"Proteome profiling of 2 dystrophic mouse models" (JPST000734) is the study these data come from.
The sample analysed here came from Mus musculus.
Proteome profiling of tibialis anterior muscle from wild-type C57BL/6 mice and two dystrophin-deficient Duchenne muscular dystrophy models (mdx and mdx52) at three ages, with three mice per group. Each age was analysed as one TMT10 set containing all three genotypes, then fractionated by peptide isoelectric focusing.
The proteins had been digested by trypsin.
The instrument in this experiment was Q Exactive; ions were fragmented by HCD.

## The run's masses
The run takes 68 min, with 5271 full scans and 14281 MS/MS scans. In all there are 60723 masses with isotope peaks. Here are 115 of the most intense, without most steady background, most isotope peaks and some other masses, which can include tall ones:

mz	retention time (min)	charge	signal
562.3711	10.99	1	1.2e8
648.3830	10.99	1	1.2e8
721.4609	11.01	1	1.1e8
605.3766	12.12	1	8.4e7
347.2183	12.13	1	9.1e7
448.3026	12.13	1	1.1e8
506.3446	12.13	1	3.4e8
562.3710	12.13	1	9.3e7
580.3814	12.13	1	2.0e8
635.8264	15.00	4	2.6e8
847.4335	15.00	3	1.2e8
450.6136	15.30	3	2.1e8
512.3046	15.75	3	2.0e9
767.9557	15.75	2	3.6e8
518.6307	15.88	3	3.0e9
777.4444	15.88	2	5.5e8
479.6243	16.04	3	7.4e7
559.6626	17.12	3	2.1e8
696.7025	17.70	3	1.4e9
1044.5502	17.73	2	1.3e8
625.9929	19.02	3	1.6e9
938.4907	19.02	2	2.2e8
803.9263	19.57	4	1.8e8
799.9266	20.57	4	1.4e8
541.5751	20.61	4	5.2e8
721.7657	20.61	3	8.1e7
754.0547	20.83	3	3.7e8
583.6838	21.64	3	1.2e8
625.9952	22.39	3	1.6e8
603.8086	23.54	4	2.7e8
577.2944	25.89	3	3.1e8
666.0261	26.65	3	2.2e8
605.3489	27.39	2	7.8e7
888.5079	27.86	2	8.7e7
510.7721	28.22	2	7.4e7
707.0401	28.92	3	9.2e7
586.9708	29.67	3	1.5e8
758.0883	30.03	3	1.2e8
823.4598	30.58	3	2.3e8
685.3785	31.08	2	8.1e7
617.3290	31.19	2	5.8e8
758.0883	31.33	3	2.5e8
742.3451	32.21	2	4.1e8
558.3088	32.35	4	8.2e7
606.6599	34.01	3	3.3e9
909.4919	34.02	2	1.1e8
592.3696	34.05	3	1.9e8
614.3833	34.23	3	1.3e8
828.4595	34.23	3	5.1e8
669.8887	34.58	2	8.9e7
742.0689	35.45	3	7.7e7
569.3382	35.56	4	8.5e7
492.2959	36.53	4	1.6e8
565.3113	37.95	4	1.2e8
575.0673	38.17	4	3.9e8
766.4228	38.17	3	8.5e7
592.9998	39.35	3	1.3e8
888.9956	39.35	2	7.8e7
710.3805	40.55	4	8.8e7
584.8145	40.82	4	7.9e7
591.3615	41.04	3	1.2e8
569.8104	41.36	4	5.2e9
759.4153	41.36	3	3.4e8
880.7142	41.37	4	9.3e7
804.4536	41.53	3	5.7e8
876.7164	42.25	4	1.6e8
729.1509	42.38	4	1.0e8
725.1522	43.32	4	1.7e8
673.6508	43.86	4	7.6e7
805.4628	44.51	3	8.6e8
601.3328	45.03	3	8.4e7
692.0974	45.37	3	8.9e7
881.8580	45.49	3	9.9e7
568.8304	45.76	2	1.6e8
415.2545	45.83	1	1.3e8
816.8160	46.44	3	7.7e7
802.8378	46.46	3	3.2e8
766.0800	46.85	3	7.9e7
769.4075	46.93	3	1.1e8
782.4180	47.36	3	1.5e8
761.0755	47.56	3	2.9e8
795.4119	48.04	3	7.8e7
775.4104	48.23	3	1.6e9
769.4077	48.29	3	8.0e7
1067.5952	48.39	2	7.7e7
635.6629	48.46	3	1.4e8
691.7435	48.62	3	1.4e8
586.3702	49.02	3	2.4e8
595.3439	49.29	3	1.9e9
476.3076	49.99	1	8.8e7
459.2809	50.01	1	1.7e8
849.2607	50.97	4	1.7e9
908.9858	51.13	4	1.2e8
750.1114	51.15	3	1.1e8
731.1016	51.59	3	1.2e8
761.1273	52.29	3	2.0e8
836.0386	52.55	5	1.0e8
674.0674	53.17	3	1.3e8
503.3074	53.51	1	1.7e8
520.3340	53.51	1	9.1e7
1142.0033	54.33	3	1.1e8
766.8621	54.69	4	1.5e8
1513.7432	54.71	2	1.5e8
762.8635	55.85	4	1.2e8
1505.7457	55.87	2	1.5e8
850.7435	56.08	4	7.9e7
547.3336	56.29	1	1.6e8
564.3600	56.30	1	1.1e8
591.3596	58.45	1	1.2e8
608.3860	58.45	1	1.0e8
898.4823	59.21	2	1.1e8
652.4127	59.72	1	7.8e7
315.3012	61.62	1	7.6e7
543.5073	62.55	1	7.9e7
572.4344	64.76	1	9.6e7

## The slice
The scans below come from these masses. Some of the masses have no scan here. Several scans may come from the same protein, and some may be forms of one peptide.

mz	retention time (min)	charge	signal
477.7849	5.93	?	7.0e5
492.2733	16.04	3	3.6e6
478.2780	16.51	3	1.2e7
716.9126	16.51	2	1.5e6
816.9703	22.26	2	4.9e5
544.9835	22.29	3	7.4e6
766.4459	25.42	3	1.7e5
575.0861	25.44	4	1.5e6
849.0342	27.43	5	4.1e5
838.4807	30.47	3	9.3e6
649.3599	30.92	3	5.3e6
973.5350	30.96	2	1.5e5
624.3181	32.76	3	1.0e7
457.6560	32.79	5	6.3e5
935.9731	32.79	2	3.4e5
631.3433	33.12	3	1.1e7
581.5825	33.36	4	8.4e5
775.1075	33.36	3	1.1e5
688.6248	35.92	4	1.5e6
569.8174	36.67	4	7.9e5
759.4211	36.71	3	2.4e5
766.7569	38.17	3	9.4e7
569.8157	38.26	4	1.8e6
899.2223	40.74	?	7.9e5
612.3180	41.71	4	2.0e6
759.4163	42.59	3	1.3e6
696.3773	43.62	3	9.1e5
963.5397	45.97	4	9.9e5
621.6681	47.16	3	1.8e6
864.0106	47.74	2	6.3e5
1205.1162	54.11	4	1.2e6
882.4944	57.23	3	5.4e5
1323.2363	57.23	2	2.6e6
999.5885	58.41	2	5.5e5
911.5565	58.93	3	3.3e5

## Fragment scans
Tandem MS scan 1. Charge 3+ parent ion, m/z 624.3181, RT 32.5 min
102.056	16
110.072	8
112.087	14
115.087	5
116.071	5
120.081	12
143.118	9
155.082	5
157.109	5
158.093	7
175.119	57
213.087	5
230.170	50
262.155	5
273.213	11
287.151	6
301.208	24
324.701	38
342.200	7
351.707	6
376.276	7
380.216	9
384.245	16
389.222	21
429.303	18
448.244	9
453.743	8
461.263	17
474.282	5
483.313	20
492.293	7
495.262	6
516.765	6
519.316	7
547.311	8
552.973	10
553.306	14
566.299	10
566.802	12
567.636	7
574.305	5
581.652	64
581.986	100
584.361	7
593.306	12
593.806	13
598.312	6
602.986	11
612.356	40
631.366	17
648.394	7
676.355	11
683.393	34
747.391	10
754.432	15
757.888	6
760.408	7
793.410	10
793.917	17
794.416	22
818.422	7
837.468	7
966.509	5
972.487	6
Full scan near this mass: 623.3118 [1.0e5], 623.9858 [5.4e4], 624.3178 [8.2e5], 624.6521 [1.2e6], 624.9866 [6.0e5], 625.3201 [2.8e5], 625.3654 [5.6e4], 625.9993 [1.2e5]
Sequence: [TMT6plex]-AM[Oxidation]VEAAM[Oxidation]EEGIFRR
Confidence: 99%
Runners-up: none in contention
Source protein: Voltage-dependent L-type calcium channel subunit alpha-1S (Cacna1s, Q02789)
Explained peaks: y1 (175.119) | y5 (648.394) | y5++ (324.701) | y6++ (389.222) | y7++ (453.743) | b1 (301.208) | b2 (448.244) | b3 (547.311) | b4 (676.355) | b5 (747.391) | b6 (818.422) | y1-H2O (157.109) | y1-NH3 (158.093) | y3-NH3 (461.263) | y5-NH3 (631.366) | y6-NH3 (760.408) | y6-H2O++ (380.216) | b2-CH4SO (384.245) | b3-CH4SO (483.313) | b4-CH4SO (612.356) | b5-CH4SO (683.393) | b6-CH4SO (754.432) | a1 (273.213) | a3 (519.316) | prec-CH4SO+++ (602.986) | int(GIFR) (474.282) | immonium E (102.056) | immonium R-NH3 (112.087) | immonium F (120.081) | tag ion (230.170)

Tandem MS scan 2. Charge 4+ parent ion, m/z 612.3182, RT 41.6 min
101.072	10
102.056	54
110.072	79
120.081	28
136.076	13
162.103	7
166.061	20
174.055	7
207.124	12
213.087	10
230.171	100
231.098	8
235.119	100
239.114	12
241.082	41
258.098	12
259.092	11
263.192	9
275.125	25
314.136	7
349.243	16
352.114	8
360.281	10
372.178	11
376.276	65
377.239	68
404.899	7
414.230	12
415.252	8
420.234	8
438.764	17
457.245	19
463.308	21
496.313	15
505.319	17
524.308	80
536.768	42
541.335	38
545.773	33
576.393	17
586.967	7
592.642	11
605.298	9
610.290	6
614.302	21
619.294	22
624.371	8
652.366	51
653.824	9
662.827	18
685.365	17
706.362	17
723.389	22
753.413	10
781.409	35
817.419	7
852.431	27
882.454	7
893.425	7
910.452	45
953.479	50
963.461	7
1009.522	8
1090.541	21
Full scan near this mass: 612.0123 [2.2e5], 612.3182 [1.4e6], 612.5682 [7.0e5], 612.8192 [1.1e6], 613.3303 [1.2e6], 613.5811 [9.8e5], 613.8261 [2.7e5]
Sequence: [TMT6plex]-FFQEEVIPHHTEW[Dioxidation]EK[TMT6plex]
Confidence: 90%
Runners-up: none in contention
Source protein: Long-chain specific acyl-CoA dehydrogenase, mitochondrial (Acadl, P51174)
Explained peaks: y1 (376.276) | y2 (505.319) | y3 (723.389) | y4 (852.431) | y5 (953.479) | y6 (1090.541) | y6++ (545.773) | y7++ (614.302) | y8++ (662.827) | b1 (377.239) | b2 (524.308) | b3 (652.366) | b4 (781.409) | b5 (910.452) | b6 (1009.522) | y3-NH3 (706.362) | y6-H2O++ (536.768) | y7-H2O++ (605.298) | y8-H2O++ (653.824) | b5-NH3 (893.425) | a1 (349.243) | a2 (496.313) | a3 (624.371) | a4 (753.413) | a5 (882.454) | int(PH-CO) (207.124) | int(TE-H2O) (213.087) | int(TE) (231.098) | int(PH) (235.119) | int(HT) (239.114) | int(EE-H2O) (241.082) | int(EE) (259.092) | int(HH) (275.125) | int(PHH) (372.178) | immonium Q (101.072) | immonium E (102.056) | immonium H (110.072) | immonium F (120.081) | tag ion (230.171)

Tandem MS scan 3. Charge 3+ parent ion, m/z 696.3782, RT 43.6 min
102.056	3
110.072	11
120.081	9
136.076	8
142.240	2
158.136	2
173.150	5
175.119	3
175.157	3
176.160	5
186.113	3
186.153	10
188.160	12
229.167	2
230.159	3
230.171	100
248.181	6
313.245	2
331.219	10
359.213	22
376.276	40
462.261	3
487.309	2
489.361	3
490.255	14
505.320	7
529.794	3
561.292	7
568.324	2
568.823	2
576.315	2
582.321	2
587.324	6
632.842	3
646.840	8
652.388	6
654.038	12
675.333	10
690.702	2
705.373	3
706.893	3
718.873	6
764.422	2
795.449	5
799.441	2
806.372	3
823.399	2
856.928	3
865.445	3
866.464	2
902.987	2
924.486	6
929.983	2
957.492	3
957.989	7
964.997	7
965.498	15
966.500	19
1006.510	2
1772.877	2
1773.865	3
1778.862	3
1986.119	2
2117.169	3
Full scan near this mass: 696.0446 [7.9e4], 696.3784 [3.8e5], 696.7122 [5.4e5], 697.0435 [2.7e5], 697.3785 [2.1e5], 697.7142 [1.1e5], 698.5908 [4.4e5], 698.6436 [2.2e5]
Sequence: [TMT6plex]-EMANMK[TMT6plex]EE[Methyl]FEK[TMT6plex]
Confidence: 90%
Runners-up: none in contention
Source protein: Myosin-1 (Myh1, Q5SX40)
Explained peaks: y1 (376.276) | y2 (505.320) | y3 (652.388) | y4 (795.449) | y5 (924.486) | y7++ (706.893) | y9++ (799.441) | b1 (359.213) | b2 (490.255) | b3 (561.292) | b4 (675.333) | b5 (806.372) | b6++ (582.321) | b7++ (646.840) | y2-H2O (487.309) | a1 (331.219) | a2 (462.261) | prec-NH3+++ (690.702) | immonium E (102.056) | immonium F (120.081) | tag ion (230.171)

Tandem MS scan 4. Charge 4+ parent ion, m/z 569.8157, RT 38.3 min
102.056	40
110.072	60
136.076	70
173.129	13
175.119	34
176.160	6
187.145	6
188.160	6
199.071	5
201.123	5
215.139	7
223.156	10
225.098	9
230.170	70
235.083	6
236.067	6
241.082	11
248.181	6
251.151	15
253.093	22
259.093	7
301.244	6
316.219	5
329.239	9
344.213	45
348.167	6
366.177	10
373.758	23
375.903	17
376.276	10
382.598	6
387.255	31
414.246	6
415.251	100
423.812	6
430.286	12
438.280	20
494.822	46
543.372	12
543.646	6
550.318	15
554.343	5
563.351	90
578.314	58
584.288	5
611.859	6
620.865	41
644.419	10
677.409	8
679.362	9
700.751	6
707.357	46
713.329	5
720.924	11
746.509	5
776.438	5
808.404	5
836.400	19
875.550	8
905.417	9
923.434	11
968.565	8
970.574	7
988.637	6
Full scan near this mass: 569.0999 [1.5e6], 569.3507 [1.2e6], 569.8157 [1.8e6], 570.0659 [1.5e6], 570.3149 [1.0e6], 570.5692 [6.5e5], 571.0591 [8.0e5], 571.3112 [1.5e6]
Sequence: [TMT6plex]-NAYEESLDHLETLK[TMT6plex]R
Confidence: 99%
Runners-up: none in contention
Source protein: Myosin-1 (Myh1, Q5SX40)
Explained peaks: y1 (175.119) | y4 (746.509) | y4++ (373.758) | y5 (875.550) | y5++ (438.280) | y6 (988.637) | y6++ (494.822) | y7++ (563.351) | y7+++ (375.903) | y8++ (620.865) | y8+++ (414.246) | y9++ (677.409) | y10++ (720.924) | b1 (344.213) | b2 (415.251) | b3 (578.314) | b4 (707.357) | b5 (836.400) | b6 (923.434) | y7-H2O++ (554.343) | y8-H2O++ (611.859) | y11-H2O++ (776.438) | b6-H2O (905.417) | a1 (316.219) | a2 (387.255) | a3 (550.318) | a4 (679.362) | a5 (808.404) | int(SL-CO) (173.129) | int(TL-CO) (187.145) | int(SL) (201.123) | int(TL) (215.139) | int(HL-CO) (223.156) | int(DH-CO) (225.098) | int(EE-H2O) (241.082) | int(HL) (251.151) | int(DH) (253.093) | int(EE) (259.093) | int(LDH) (366.177) | immonium E (102.056) | immonium H (110.072) | immonium Y (136.076) | tag ion (230.170)

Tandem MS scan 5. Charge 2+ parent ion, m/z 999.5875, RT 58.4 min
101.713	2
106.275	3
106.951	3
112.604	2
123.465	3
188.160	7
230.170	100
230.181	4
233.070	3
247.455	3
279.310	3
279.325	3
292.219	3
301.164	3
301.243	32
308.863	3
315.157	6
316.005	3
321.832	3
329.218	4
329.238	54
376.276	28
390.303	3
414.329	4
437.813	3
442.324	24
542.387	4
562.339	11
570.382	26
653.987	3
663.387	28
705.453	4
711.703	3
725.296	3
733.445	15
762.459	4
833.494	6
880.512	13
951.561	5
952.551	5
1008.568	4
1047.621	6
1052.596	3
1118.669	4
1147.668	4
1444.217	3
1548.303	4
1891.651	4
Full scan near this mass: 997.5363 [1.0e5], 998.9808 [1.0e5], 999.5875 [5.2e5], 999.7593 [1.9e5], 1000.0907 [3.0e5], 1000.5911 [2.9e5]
Sequence: [TMT6plex]-VIQYFATIAVTGEK[TMT6plex]
Confidence: 99%
Runners-up: none in contention
Source protein: Myosin-1 (Myh1, Q5SX40)
Explained peaks: y1 (376.276) | y3 (562.339) | y4 (663.387) | y5 (762.459) | y6 (833.494) | y8 (1047.621) | y9 (1118.669) | b1 (329.238) | b2 (442.324) | b3 (570.382) | b4 (733.445) | b5 (880.512) | b6 (951.561) | b7 (1052.596) | b8-H2O (1147.668) | a1 (301.243) | a2 (414.329) | a3 (542.387) | a4 (705.453) | tag ion (230.170)

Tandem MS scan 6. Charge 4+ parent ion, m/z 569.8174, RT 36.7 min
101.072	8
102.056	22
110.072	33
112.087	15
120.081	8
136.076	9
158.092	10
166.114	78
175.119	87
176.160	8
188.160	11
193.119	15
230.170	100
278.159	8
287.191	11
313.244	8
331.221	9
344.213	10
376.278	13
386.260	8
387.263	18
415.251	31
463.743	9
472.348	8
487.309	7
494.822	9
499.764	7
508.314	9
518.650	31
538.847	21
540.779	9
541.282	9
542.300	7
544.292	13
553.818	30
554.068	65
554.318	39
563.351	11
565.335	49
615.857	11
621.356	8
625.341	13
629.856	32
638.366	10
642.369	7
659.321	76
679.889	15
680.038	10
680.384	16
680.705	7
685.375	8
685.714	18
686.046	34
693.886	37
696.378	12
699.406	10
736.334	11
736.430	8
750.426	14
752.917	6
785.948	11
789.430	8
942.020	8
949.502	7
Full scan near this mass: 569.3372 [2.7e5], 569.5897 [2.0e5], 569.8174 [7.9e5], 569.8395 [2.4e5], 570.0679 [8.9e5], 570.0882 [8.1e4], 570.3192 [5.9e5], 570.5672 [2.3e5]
Sequence: [TMT6plex]-GQEDLK[TMT6plex]EQLAM[Oxidation]VERR
Confidence: 99%
Runners-up: none in contention
Source protein: Myosin-1 (Myh1, Q5SX40) (or a close relative)
Explained peaks: y1 (175.119) | y2 (331.221) | y2++ (166.114) | b1 (287.191) | b2 (415.251) | b3 (544.292) | b4 (659.321) | b6++ (565.335) | b7++ (629.856) | b8++ (693.886) | b9++ (750.426) | b10++ (785.948) | y1-NH3 (158.092) | y4-NH3 (542.300) | y5-CH4SO (642.369) | b8-NH3++ (685.375) | prec-CH4SO++++ (553.818) | immonium Q (101.072) | immonium E (102.056) | immonium R-NH3 (112.087) | tag ion (230.170) | prec-CH4SO++++ M+1 (554.068) | prec-CH4SO++++ M+2 (554.318)

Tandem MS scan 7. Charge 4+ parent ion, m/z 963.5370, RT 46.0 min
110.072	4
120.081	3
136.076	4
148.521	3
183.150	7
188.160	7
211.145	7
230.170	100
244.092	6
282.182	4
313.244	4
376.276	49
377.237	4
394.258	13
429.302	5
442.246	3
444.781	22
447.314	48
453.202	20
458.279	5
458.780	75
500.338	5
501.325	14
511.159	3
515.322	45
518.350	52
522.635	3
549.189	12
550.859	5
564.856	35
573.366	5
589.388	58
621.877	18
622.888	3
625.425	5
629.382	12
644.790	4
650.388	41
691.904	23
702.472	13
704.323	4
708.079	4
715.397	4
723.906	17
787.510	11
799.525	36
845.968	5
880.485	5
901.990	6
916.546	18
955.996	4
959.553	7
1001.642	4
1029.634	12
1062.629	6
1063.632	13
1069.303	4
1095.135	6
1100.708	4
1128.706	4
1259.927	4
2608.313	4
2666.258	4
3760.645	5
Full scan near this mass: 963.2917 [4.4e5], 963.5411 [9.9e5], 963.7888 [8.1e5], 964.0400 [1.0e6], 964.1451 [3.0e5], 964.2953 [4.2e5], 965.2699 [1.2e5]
Sequence: [TMT6plex]-K[TMT6plex]AEEIVNGM[Oxidation]IEAAK[TMT6plex]PVYTQDC[Carbamidomethyl]PLAAAK[TMT6plex] selected as M+1
Confidence: 85%
Runners-up: [TMT6plex]-K[TMT6plex]AEEIVNGM[Oxidation]IEAAK[TMT6plex]PVYTQ[Deamidated]DC[Carbamidomethyl]PLAAAK[TMT6plex] (15%)
Source protein: Alanine--tRNA ligase, cytoplasmic (Aars1, Q8BGQ7)
Explained peaks for the first candidate: y1 (376.276) | y2 (447.314) | y3 (518.350) | y4 (589.388) | y5 (702.472) | y6 (799.525) | y7 (959.553) | b3 (787.510) | b3++ (394.258) | b4 (916.546) | b4++ (458.780) | b5 (1029.634) | b5++ (515.322) | b6 (1128.706) | b6++ (564.856) | b7++ (621.877) | b8++ (650.388) | b9++ (723.906) | b12++ (880.485) | y2-H2O (429.302) | y3-H2O (500.338) | y3-NH3 (501.325) | b9-NH3++ (715.397) | a5 (1001.642) | a6 (1100.708) | int(PL-CO) (183.150) | int(PL) (211.145) | int(QD) (244.092) | int(PLA) (282.182) | int(AK[TMT6plex]PV) (625.425) | int(EAAK[TMT6plex]) (629.382) | int(PVYTQD) (704.323) | immonium Y (136.076) | tag ion (230.170)

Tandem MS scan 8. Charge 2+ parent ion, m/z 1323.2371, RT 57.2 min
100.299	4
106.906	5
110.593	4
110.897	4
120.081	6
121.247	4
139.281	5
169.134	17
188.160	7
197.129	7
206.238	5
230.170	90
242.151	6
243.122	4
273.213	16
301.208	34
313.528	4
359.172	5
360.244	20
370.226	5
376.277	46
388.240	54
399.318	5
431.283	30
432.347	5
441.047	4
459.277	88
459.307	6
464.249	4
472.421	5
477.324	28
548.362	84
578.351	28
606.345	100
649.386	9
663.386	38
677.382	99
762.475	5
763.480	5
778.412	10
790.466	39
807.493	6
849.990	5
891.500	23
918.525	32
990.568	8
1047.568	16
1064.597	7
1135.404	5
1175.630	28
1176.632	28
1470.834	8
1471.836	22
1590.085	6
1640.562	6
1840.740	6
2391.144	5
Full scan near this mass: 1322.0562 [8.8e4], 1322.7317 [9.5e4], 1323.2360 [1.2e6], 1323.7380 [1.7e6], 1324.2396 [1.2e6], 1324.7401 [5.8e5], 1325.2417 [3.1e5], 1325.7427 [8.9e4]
Sequence: [TMT6plex]-ASAFALQEQPVVNAVIDDATK[TMT6plex]
Confidence: 99%
Runners-up: none in contention
Source protein: Dihydrolipoyllysine-residue succinyltransferase component of 2-oxoglutarate dehydrogenase complex, mitochondrial (Dlst, Q9D2G2)
Explained peaks: y1 (376.277) | y2 (477.324) | y3 (548.362) | y4 (663.386) | y5 (778.412) | y6 (891.500) | y7 (990.568) | b1 (301.208) | b2 (388.240) | b3 (459.277) | b4 (606.345) | b5 (677.382) | b6 (790.466) | b7 (918.525) | b8 (1047.568) | b9 (1175.630) | b2-H2O (370.226) | a1 (273.213) | a2 (360.244) | a3 (431.283) | a4 (578.351) | a5 (649.386) | a6 (762.475) | int(PV-CO) (169.134) | int(PV) (197.129) | int(LQ) (242.151) | immonium F (120.081) | tag ion (230.170) | b9 M+1 (1176.632)

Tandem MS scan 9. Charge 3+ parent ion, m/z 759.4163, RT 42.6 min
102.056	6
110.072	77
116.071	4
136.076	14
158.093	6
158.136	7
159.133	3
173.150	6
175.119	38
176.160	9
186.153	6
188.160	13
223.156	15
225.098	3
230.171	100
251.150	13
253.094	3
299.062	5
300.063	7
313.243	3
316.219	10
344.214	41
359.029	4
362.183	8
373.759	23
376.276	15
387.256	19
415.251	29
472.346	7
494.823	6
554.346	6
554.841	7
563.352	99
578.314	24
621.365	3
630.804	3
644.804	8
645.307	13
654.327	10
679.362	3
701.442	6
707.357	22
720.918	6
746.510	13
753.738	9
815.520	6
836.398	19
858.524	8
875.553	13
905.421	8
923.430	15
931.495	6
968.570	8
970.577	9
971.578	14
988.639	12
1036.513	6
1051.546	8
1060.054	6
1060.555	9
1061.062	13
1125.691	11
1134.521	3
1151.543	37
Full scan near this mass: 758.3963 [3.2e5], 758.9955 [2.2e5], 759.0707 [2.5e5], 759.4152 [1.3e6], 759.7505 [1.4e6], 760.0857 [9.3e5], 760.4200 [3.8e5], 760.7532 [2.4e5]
The same neutral mass as scan 4, in a different charge state, but 4 min later. The peaks in common include that scan's y1, y4, y4++, y5, y6, y6++, y7++ and y10++.
Sequence: [TMT6plex]-NAYEESLDHLETLK[TMT6plex]R
Confidence: 99%
Runners-up: none in contention
Source protein: Myosin-1 (Myh1, Q5SX40)
Explained peaks: y1 (175.119) | y4 (746.510) | y4++ (373.759) | y5 (875.553) | y6 (988.639) | y6++ (494.823) | y7 (1125.691) | y7++ (563.352) | y10++ (720.918) | y13++ (931.495) | b1 (344.214) | b2 (415.251) | b3 (578.314) | b4 (707.357) | b5 (836.398) | b6 (923.430) | b7 (1036.513) | b8 (1151.543) | b9++ (644.804) | y1-NH3 (158.093) | y5-NH3 (858.524) | y7-H2O++ (554.346) | y7-NH3++ (554.841) | b6-H2O (905.421) | b8-NH3 (1134.521) | a1 (316.219) | a2 (387.256) | a4 (679.362) | prec-NH3+++ (753.738) | int(HL-CO) (223.156) | int(DH-CO) (225.098) | int(HL) (251.150) | int(DH) (253.094) | int(ETLK[TMT6plex]) (701.442) | immonium E (102.056) | immonium H (110.072) | immonium Y (136.076) | tag ion (230.171) | b9++ M+1 (645.307)

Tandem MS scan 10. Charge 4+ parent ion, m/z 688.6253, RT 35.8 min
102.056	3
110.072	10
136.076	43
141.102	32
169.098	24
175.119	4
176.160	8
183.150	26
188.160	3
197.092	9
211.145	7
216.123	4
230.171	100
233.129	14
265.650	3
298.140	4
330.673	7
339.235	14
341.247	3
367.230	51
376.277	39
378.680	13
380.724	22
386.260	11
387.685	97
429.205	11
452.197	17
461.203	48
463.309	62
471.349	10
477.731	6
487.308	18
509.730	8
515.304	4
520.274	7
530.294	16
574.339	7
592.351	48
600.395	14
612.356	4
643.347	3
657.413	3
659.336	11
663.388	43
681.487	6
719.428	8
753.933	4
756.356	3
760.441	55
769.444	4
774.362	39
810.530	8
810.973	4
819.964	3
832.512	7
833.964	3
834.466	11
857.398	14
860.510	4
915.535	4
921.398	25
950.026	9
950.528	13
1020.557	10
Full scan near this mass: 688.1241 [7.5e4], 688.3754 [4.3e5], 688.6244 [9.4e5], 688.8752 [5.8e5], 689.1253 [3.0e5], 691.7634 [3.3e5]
Sequence: [TMT6plex]-HYEDM[Oxidation]PLLK[TMT6plex]EPYPAESK[TMT6plex] selected as M+1
Confidence: 99%
Runners-up: none in contention
Source protein: Cardiac-enriched FHL2-interacting protein (CEFIP, D3Z1D3)
Explained peaks: y1 (376.277) | y2 (463.309) | y3 (592.351) | y4 (663.388) | y5 (760.441) | y5++ (380.724) | y7 (1020.557) | y9++ (753.933) | y12++ (915.535) | b1 (367.230) | b2 (530.294) | b2++ (265.650) | b3 (659.336) | b4 (774.362) | b4++ (387.685) | b5 (921.398) | b5++ (461.203) | b6++ (509.730) | y3-H2O (574.339) | b4-H2O (756.356) | b4-H2O++ (378.680) | b5-CH4SO (857.398) | b5-H2O++ (452.197) | a1 (339.235) | int(PA-CO) (141.102) | int(PA) (169.098) | int(PL-CO) (183.150) | int(PL) (211.145) | int(PAE) (298.140) | int(LK[TMT6plex]) (471.349) | int(K[TMT6plex]E) (487.308) | int(LK[TMT6plex]E) (600.395) | int(PLLK[TMT6plex]) (681.487) | int(PLLK[TMT6plex]E) (810.530) | immonium E (102.056) | immonium H (110.072) | immonium Y (136.076) | tag ion (230.171)

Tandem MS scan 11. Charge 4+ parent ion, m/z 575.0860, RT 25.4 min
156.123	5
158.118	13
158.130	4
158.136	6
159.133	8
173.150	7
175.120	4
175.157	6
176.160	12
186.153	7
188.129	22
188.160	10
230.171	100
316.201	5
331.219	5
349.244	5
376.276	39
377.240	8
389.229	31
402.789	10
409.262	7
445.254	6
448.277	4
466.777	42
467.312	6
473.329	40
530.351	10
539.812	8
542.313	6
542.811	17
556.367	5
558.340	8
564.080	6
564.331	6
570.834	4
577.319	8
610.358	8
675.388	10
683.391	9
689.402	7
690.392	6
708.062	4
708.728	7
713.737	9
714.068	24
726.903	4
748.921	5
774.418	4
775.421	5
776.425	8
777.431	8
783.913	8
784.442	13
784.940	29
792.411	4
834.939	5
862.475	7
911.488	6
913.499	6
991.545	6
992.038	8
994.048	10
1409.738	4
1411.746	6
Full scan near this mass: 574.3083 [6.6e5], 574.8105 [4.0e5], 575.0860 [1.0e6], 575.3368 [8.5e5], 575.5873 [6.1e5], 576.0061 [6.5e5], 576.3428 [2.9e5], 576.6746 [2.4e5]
Sequence: [TMT6plex]-TK[TMT6plex]EDEW[Trp->Kynurenin]K[TMT6plex]DTPK[TMT6plex]
Confidence: 85%
Runners-up: none in contention
Source protein: Intermembrane lipid transfer protein VPS13C (Vps13c, Q8BX70)
Explained peaks: y1 (376.276) | y2 (473.329) | y4 (689.402) | y7++ (683.391) | b1 (331.219) | b3++ (409.262) | b4++ (466.777) | b8++ (862.475) | y3-H2O (556.367) | y6-NH3++ (610.358) | int(DEW[Trp->Kynurenin]K[TMT6plex]) (792.411) | tag ion (230.171)

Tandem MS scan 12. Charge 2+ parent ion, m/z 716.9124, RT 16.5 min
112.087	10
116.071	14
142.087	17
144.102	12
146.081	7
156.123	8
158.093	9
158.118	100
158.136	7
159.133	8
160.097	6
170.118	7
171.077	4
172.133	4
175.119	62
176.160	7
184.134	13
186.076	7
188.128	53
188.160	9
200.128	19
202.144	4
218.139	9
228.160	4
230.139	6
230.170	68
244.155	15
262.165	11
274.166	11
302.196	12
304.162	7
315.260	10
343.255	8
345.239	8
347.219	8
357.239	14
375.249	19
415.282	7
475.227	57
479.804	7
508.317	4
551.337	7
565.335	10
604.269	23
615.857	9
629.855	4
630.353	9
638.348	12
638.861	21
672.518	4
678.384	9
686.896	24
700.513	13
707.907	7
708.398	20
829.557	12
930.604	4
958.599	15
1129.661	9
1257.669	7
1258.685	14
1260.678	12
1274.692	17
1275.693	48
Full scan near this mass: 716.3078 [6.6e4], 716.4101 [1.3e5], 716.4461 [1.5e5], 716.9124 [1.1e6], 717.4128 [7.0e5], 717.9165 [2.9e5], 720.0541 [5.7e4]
Sequence: [TMT6plex]-LK[TMT6plex]EEGNER
Confidence: 99%
Runners-up: none in contention
Source protein: Tetratricopeptide repeat protein 1 (Ttc1, Q91Z38)
Explained peaks: y1 (175.119) | y2 (304.162) | y4 (475.227) | y5 (604.269) | b1 (343.255) | b2 (700.513) | b3 (829.557) | b4 (958.599) | b4++ (479.804) | b5++ (508.317) | b6 (1129.661) | b6++ (565.335) | b7++ (629.855) | y1-NH3 (158.093) | a1 (315.260) | a2 (672.518) | a4 (930.604) | prec-H2O++ (707.907) | prec-NH3++ (708.398) | immonium R-NH3 (112.087) | tag ion (230.170)

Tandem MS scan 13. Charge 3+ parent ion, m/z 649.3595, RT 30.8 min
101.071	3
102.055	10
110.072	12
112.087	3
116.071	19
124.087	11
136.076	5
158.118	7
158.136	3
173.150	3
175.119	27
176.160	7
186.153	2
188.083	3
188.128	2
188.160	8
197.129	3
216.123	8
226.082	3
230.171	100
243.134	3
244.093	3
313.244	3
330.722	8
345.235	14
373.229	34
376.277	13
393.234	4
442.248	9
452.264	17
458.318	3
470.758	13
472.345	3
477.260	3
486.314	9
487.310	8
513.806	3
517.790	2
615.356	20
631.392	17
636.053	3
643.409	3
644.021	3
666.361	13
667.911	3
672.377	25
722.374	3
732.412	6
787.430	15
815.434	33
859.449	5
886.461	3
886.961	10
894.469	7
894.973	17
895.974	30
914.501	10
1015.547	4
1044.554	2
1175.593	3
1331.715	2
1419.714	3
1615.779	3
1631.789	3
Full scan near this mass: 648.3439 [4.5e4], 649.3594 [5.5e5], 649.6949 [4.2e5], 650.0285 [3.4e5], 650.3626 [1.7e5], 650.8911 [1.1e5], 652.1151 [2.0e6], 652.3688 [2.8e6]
Sequence: [TMT6plex]-E[Methyl]LEGE[Methyl]VENEQK[TMT6plex]R
Confidence: 90%
Runners-up: none in contention
Source protein: Myosin-1 (Myh1, Q5SX40) (or a close relative)
Explained peaks: y1 (175.119) | y3++ (330.722) | y5++ (452.264) | y9 (1331.715) | y9++ (666.361) | y11++ (787.430) | b1 (373.229) | b2 (486.314) | b3 (615.356) | b4 (672.377) | b5 (815.434) | b6 (914.501) | y3-NH3 (643.409) | y6-NH3 (1015.547) | y10-NH3++ (722.374) | a1 (345.235) | a2 (458.318) | immonium Q (101.071) | immonium E (102.055) | immonium R-NH3 (112.087) | tag ion (230.171)

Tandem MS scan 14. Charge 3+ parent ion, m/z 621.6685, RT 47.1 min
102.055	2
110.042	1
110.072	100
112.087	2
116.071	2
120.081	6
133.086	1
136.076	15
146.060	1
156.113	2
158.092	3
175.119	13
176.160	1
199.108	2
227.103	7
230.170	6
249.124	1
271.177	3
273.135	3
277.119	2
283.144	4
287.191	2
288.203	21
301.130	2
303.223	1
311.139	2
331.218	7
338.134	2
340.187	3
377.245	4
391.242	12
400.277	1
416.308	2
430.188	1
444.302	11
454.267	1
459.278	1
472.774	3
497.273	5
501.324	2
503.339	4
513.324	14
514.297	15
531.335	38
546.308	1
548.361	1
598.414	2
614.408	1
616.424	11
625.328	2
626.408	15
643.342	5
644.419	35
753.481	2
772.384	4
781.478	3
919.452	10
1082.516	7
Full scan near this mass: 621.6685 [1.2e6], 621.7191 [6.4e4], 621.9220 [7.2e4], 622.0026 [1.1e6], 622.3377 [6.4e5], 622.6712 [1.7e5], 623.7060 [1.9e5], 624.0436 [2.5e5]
Sequence: [TMT6plex]-TLSLHYFEEPELR
Confidence: 99%
Runners-up: none in contention
Source protein: Cleavage and polyadenylation specificity factor subunit 1 (Cpsf1, Q9EPU4)
Explained peaks: y1 (175.119) | y2 (288.203) | y4 (514.297) | y5 (643.342) | y6 (772.384) | y7 (919.452) | y8 (1082.516) | b1 (331.218) | b2 (444.302) | b3 (531.335) | b4 (644.419) | b5 (781.478) | b5++ (391.242) | b6++ (472.774) | b7++ (546.308) | y1-NH3 (158.092) | y2-NH3 (271.177) | y4-NH3 (497.273) | y5-H2O (625.328) | b3-H2O (513.324) | b4-H2O (626.408) | a1 (303.223) | a2 (416.308) | a3 (503.339) | a4 (616.424) | a5 (753.481) | int(EP-CO) (199.108) | int(EP) (227.103) | int(FE-CO) (249.124) | int(HY-CO) (273.135) | int(FE) (277.119) | int(YF-CO) (283.144) | int(HY) (301.130) | int(YF) (311.139) | int(PEL) (340.187) | immonium E (102.055) | immonium H (110.072) | immonium R-NH3 (112.087) | immonium F (120.081) | immonium Y (136.076) | tag ion (230.170)

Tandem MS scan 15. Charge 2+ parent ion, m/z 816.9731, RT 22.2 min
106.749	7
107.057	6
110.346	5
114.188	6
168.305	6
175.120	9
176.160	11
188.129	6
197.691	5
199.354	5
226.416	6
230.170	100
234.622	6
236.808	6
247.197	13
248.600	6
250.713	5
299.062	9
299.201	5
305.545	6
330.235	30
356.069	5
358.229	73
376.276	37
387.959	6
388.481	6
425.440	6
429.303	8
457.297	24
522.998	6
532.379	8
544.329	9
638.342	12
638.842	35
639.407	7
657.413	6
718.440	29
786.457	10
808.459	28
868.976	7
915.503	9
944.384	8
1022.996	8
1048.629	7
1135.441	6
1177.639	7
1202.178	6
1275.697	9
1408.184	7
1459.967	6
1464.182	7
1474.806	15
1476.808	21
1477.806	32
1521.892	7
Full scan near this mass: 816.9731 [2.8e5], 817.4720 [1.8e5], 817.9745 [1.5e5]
Sequence: [TMT6plex]-QVSIEEGERK[TMT6plex]
Confidence: 99%
Runners-up: none in contention
Source protein: Ras-related protein Rab-6A (Rab6a, P35279)
Explained peaks: y1 (376.276) | y2 (532.379) | y4 (718.440) | b1 (358.229) | b2 (457.297) | b3 (544.329) | b4 (657.413) | b5 (786.457) | b6 (915.503) | b4-H2O (639.407) | a1 (330.235) | a2 (429.303) | prec-NH3++ (808.459) | tag ion (230.170)

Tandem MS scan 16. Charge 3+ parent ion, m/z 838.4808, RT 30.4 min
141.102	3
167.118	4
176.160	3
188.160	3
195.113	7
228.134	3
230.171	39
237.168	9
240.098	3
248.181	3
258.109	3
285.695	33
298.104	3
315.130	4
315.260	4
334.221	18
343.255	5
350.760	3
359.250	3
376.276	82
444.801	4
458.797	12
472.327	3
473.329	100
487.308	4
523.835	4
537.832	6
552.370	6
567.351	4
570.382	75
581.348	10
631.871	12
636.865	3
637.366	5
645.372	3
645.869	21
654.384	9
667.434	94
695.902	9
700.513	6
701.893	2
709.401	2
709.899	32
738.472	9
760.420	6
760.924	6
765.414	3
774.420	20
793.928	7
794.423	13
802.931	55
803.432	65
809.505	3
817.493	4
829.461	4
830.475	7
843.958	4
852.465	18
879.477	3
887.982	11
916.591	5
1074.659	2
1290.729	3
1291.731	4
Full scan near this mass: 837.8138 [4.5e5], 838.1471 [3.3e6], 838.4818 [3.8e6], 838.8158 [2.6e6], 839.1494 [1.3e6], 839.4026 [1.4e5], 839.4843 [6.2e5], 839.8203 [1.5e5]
Sequence: [TMT6plex]-LK[TMT6plex]SEGTSEQEGVAAPPPK[TMT6plex] selected as M+1
Confidence: 99%
Runners-up: none in contention
Source protein: Phosphatidylinositol 3,4,5-trisphosphate 5-phosphatase 2 (Inppl1, Q6P549)
Explained peaks: y1 (376.276) | y2 (473.329) | y2++ (237.168) | y3 (570.382) | y3++ (285.695) | y4 (667.434) | y4++ (334.221) | y5 (738.472) | y6 (809.505) | b1 (343.255) | b2 (700.513) | b2++ (350.760) | b4 (916.591) | b4++ (458.797) | b5++ (487.308) | b6 (1074.659) | b6++ (537.832) | b7++ (581.348) | b8 (1290.729) | b8++ (645.869) | b9++ (709.899) | b10++ (774.420) | b11++ (802.931) | b12++ (852.465) | b13++ (887.982) | y1-NH3 (359.250) | y3-H2O (552.370) | b8-H2O++ (636.865) | b10-H2O++ (765.414) | b11-H2O++ (793.928) | b11-NH3++ (794.423) | b12-NH3++ (843.958) | b13-NH3++ (879.477) | a1 (315.260) | int(PP-CO) (167.118) | int(PP) (195.113) | int(GVA) (228.134) | int(EQ-H2O) (240.098) | int(EQ) (258.109) | int(QEG) (315.130) | tag ion (230.171) | b8-H2O++ M+1 (637.366) | b11++ M+1 (803.432) | b8 M+1 (1291.731)

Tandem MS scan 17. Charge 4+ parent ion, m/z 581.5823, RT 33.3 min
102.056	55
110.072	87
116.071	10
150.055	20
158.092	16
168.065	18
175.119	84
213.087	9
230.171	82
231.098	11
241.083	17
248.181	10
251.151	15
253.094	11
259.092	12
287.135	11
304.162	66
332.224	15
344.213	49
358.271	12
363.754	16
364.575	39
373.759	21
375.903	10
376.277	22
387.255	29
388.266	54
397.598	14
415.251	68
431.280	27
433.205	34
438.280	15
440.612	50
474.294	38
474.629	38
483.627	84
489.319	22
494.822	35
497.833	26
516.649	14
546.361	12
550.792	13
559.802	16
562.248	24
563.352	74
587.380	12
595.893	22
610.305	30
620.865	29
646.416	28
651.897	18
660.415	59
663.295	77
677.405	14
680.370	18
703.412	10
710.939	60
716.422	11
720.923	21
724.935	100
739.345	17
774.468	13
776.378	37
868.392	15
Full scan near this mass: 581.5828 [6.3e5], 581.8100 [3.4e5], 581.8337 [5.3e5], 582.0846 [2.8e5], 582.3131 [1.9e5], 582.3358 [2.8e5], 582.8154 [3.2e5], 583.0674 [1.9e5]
Sequence: [TMT6plex]-RK[TMT6plex]PPGPVEEVLTEEER
Confidence: 99%
Runners-up: none in contention
Source protein: Transport and Golgi organization protein 6 homolog (Tango6, Q8C3S2)
Explained peaks: y1 (175.119) | y2 (304.162) | y3 (433.205) | y4 (562.248) | y5 (663.295) | y6 (776.378) | b5++ (497.833) | b5+++ (332.224) | b6++ (546.361) | b6+++ (364.575) | b7++ (595.893) | b7+++ (397.598) | b8++ (660.415) | b8+++ (440.612) | b9++ (724.935) | b9+++ (483.627) | b10++ (774.468) | b10+++ (516.649) | y1-NH3 (158.092) | y2-NH3 (287.135) | b2-NH3++ (363.754) | b5-NH3++ (489.319) | b7-NH3++ (587.380) | b8-NH3++ (651.897) | b9-NH3++ (716.422) | int(TE-H2O) (213.087) | int(TE) (231.098) | int(EE-H2O) (241.083) | int(EE) (259.092) | immonium E (102.056) | tag ion (230.171)

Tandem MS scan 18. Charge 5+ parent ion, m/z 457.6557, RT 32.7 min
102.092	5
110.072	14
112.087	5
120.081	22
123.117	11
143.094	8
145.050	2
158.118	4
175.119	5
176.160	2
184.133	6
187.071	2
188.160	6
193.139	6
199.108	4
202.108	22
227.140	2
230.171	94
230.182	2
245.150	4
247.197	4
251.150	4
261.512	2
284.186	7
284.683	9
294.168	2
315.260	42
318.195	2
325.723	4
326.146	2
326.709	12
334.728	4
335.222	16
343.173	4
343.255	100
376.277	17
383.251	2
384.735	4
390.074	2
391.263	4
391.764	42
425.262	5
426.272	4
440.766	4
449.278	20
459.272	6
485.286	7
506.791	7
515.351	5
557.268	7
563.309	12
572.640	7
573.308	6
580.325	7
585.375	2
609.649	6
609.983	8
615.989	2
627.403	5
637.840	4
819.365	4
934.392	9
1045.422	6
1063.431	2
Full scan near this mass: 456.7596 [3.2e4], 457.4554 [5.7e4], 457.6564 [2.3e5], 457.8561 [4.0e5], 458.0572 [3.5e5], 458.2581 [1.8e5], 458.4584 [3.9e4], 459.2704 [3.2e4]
Sequence: [TMT6plex]-IPEGERVDFDDIHRK[TMT6plex]
Confidence: 99%
Runners-up: none in contention
Source protein: Troponin T, slow skeletal muscle (Tnnt1, O88346)
Explained peaks: y1 (376.277) | y3++ (335.222) | y4++ (391.764) | y4+++ (261.512) | y5++ (449.278) | y6++ (506.791) | y7++ (580.325) | y8++ (637.840) | y12+++ (572.640) | b1 (343.255) | b8++ (563.309) | y2-NH3 (515.351) | y3-NH3++ (326.709) | y4-NH3++ (383.251) | y5-NH3++ (440.766) | a1 (315.260) | int(EG) (187.071) | int(IH) (251.150) | int(HR) (294.168) | int(GER) (343.173) | immonium H (110.072) | immonium R-NH3 (112.087) | immonium F (120.081) | tag ion (230.171)

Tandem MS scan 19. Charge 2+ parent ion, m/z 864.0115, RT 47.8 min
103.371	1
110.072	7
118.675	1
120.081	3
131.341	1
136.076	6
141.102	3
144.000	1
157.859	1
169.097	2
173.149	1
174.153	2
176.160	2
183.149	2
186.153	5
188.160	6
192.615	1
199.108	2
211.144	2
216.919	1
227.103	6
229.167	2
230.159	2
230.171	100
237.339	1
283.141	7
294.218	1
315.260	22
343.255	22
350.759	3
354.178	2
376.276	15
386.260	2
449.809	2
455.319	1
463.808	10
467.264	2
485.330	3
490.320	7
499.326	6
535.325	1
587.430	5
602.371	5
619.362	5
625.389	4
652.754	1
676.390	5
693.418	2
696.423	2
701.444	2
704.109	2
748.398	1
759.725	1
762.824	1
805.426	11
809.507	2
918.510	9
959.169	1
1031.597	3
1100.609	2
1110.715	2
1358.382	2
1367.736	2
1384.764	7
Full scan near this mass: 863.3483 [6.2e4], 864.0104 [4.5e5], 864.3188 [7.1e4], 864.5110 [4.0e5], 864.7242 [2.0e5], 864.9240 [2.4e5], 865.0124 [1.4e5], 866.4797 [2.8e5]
Sequence: [TMT6plex]-LPANALLGEENK[TMT6plex]
Confidence: 99%
Runners-up: none in contention
Source protein: Long-chain specific acyl-CoA dehydrogenase, mitochondrial (Acadl, P51174)
Explained peaks: y1 (376.276) | y2 (490.320) | y3 (619.362) | y4 (748.398) | y5 (805.426) | y6 (918.510) | y7 (1031.597) | y11 (1384.764) | b1 (343.255) | b4 (625.389) | b5 (696.423) | b6 (809.507) | y11-NH3 (1367.736) | a1 (315.260) | int(PAN) (283.141) | int(PANA) (354.178) | int(PANAL) (467.264) | tag ion (230.171)

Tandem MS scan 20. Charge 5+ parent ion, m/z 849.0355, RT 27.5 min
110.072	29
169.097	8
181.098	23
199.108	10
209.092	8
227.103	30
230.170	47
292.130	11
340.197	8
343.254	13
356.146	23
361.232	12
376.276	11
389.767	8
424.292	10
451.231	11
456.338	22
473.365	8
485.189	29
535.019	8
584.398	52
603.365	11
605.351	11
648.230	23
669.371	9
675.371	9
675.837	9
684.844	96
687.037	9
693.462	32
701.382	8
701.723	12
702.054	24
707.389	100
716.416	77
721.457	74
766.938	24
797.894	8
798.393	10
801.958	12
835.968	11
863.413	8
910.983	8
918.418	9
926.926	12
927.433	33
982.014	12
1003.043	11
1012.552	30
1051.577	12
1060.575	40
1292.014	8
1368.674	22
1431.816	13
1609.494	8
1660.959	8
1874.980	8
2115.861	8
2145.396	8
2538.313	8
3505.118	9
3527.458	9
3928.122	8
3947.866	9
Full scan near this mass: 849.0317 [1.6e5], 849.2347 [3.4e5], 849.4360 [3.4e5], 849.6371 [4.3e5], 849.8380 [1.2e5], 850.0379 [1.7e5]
Sequence: [TMT6plex]-LLQHPSTC[Carbamidomethyl]SDPEEEPTAPPAGQHTPETQEGGK[TMT6plex]K[TMT6plex]
Confidence: 90%
Runners-up: none in contention
Source protein: Tyrosine-protein kinase ABL2 (Abl2, Q4JIM5)
Explained peaks: y1 (376.276) | y4++ (424.292) | y7++ (603.365) | y9 (1431.816) | y9++ (716.416) | y10++ (766.938) | y16++ (1060.575) | y16+++ (707.389) | b1 (343.254) | b2 (456.338) | b3 (584.398) | b4 (721.457) | b4++ (361.232) | b10 (1368.674) | b10++ (684.844) | b12++ (797.894) | b14++ (926.926) | y15-H2O++ (1003.043) | y16-H2O++ (1051.577) | b10-H2O++ (675.837) | b14-NH3++ (918.418) | a4 (693.462) | int(AP) (169.097) | int(PT-H2O) (181.098) | int(PT) (199.108) | int(PE-H2O) (209.092) | int(PE) (227.103) | int(PEE) (356.146) | int(PPAGQ) (451.231) | int(PEEE) (485.189) | int(PSTC[Carbamidomethyl]SD) (648.230) | immonium H (110.072) | tag ion (230.170) | b12++ M+1 (798.393)

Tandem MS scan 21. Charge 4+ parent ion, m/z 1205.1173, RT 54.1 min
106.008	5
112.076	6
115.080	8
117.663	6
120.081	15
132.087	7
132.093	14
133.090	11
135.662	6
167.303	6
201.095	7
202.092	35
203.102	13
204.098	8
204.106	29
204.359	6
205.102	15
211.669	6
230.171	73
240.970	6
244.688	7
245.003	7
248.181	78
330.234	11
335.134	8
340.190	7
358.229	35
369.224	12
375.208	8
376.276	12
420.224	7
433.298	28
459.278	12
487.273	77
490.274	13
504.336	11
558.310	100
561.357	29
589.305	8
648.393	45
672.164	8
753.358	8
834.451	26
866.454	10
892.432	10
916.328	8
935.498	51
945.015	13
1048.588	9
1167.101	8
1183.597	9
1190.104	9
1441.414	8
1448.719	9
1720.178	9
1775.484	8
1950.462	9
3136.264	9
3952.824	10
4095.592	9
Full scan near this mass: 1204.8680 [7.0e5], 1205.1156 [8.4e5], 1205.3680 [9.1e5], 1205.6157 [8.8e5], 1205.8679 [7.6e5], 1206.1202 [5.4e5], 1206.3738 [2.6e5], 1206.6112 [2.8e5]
Sequence: not identified

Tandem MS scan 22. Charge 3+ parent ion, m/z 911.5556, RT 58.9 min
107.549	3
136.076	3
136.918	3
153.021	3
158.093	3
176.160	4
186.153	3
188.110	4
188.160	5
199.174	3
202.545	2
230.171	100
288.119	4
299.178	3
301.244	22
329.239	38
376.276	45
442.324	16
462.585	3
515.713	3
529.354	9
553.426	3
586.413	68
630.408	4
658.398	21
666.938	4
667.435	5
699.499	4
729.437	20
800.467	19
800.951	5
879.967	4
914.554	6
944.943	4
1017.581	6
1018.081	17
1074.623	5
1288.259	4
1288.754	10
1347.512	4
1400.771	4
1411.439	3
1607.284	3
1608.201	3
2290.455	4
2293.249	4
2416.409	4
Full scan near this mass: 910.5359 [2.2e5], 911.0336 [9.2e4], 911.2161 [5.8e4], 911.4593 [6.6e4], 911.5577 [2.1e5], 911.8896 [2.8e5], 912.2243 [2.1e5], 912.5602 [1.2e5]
Sequence: [TMT6plex]-VLSEAAISASLEK[TMT6plex]FEIPLK[TMT6plex]
Confidence: 99%
Runners-up: none in contention
Source protein: Fatty acid CoA ligase Acsl3 (Acsl3, Q9CZW4)
Explained peaks: y1 (376.276) | y3 (586.413) | y4 (699.499) | y7++ (666.938) | b1 (329.239) | b2 (442.324) | b3 (529.354) | b4 (658.398) | b5 (729.437) | b6 (800.467) | b12 (1400.771) | b15++ (1017.581) | a1 (301.244) | a4 (630.408) | int(SEA) (288.119) | tag ion (230.171) | y7++ M+1 (667.435)

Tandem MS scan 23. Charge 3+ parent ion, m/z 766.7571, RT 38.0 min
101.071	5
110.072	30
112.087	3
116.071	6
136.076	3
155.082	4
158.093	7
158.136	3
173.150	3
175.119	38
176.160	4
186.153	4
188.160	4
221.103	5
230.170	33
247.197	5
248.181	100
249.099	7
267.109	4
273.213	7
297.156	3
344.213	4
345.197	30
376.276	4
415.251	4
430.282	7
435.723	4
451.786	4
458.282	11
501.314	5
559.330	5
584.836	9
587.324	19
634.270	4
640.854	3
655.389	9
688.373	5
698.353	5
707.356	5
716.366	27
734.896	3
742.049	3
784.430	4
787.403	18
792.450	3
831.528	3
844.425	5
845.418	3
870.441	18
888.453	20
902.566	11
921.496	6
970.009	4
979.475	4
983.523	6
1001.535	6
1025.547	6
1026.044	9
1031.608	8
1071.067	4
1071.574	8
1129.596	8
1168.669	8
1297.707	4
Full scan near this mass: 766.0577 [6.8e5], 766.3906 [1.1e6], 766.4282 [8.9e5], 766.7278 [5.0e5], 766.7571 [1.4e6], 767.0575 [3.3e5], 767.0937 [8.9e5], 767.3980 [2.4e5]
Sequence: [TMT6plex]-EVLLSAC[Carbamidomethyl]DPEVPTRAAALR selected as M+1
Confidence: 50%
Runners-up: [TMT6plex]-DLYQQEK[TMT6plex]ARM[Oxidation]GSAGLR selected as M+1 (10%)
Source protein: Transport and Golgi organization protein 6 homolog (Tango6, Q8C3S2), if the peptide is right
Explained peaks for the first candidate: y1 (175.119) | y4 (430.282) | y5 (501.314) | b2 (458.282) | b16++ (970.009) | y1-NH3 (158.093) | immonium R-NH3 (112.087) | tag ion (230.170)

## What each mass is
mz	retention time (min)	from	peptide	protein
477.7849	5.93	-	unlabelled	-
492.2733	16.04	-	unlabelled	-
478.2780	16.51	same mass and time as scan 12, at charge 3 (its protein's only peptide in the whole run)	[TMT6plex]-LK[TMT6plex]EEGNER	Ttc1 (rests on one peptide)
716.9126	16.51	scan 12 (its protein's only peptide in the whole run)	[TMT6plex]-LK[TMT6plex]EEGNER	Ttc1 (rests on one peptide)
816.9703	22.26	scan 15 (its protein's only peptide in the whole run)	[TMT6plex]-QVSIEEGERK[TMT6plex]	Rab6a (rests on one peptide)
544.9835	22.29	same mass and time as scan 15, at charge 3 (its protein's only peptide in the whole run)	[TMT6plex]-QVSIEEGERK[TMT6plex]	Rab6a (rests on one peptide)
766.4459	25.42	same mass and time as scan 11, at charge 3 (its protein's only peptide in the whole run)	[TMT6plex]-TK[TMT6plex]EDEW[Trp->Kynurenin]K[TMT6plex]DTPK[TMT6plex]	Vps13c (rests on one peptide)
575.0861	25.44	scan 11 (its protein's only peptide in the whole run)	[TMT6plex]-TK[TMT6plex]EDEW[Trp->Kynurenin]K[TMT6plex]DTPK[TMT6plex]	Vps13c (rests on one peptide)
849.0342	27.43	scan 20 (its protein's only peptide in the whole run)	[TMT6plex]-LLQHPSTC[Carbamidomethyl]SDPEEEPTAPPAGQHTPETQEGGK[TMT6plex]K[TMT6plex]	Abl2 (rests on one peptide)
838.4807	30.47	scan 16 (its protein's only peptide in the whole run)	[TMT6plex]-LK[TMT6plex]SEGTSEQEGVAAPPPK[TMT6plex] selected as M+1	Inppl1 (rests on one peptide)
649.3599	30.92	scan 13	[TMT6plex]-E[Methyl]LEGE[Methyl]VENEQK[TMT6plex]R	Myh1 (or a close relative)
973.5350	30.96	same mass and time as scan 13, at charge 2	[TMT6plex]-E[Methyl]LEGE[Methyl]VENEQK[TMT6plex]R	Myh1 (or a close relative)
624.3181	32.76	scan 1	[TMT6plex]-AM[Oxidation]VEAAM[Oxidation]EEGIFRR	Cacna1s
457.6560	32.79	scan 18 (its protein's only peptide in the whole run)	[TMT6plex]-IPEGERVDFDDIHRK[TMT6plex]	Tnnt1 (rests on one peptide)
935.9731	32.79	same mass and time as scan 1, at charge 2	[TMT6plex]-AM[Oxidation]VEAAM[Oxidation]EEGIFRR	Cacna1s
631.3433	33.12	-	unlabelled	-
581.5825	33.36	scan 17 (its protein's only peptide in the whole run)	[TMT6plex]-RK[TMT6plex]PPGPVEEVLTEEER	Tango6 (rests on one peptide)
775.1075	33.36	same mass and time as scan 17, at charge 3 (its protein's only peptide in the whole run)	[TMT6plex]-RK[TMT6plex]PPGPVEEVLTEEER	Tango6 (rests on one peptide)
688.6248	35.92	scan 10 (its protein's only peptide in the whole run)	[TMT6plex]-HYEDM[Oxidation]PLLK[TMT6plex]EPYPAESK[TMT6plex] selected as M+1	CEFIP (rests on one peptide)
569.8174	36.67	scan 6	[TMT6plex]-GQEDLK[TMT6plex]EQLAM[Oxidation]VERR	Myh1 (or a close relative)
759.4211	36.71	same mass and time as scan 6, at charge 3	[TMT6plex]-GQEDLK[TMT6plex]EQLAM[Oxidation]VERR	Myh1 (or a close relative)
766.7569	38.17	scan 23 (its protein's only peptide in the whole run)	[TMT6plex]-EVLLSAC[Carbamidomethyl]DPEVPTRAAALR selected as M+1 (uncertain)	Tango6, if the peptide is right (rests on one peptide)
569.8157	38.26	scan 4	[TMT6plex]-NAYEESLDHLETLK[TMT6plex]R	Myh1
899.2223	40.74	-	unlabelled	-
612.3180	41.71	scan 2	[TMT6plex]-FFQEEVIPHHTEW[Dioxidation]EK[TMT6plex]	Acadl
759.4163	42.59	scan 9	[TMT6plex]-NAYEESLDHLETLK[TMT6plex]R	Myh1
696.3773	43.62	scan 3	[TMT6plex]-EMANMK[TMT6plex]EE[Methyl]FEK[TMT6plex]	Myh1
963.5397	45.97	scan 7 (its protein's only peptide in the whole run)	[TMT6plex]-K[TMT6plex]AEEIVNGM[Oxidation]IEAAK[TMT6plex]PVYTQDC[Carbamidomethyl]PLAAAK[TMT6plex] selected as M+1	Aars1 (rests on one peptide)
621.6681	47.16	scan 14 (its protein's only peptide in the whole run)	[TMT6plex]-TLSLHYFEEPELR	Cpsf1 (rests on one peptide)
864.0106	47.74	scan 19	[TMT6plex]-LPANALLGEENK[TMT6plex]	Acadl
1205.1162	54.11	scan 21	unlabelled	-
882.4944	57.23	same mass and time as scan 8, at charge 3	[TMT6plex]-ASAFALQEQPVVNAVIDDATK[TMT6plex]	Dlst
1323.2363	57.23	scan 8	[TMT6plex]-ASAFALQEQPVVNAVIDDATK[TMT6plex]	Dlst
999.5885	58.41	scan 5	[TMT6plex]-VIQYFATIAVTGEK[TMT6plex]	Myh1
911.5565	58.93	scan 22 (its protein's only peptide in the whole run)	[TMT6plex]-VLSEAAISASLEK[TMT6plex]FEIPLK[TMT6plex]	Acsl3 (rests on one peptide)

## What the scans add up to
- Scans 2 and 19: 2 peptides of Long-chain specific acyl-CoA dehydrogenase, mitochondrial (Acadl, P51174). These scans cover residues 67-81 and 268-279 of its 430 residues.
- Scans 3, 4, 5, 6, 9 and 13: 5 peptides of Myosin-1 (Myh1, Q5SX40). These scans cover residues 192-205, 855-865, 1493-1507, 1670-1684 and 1828-1839 of its 1942 residues. 2 of the peptides could also come from a close relative.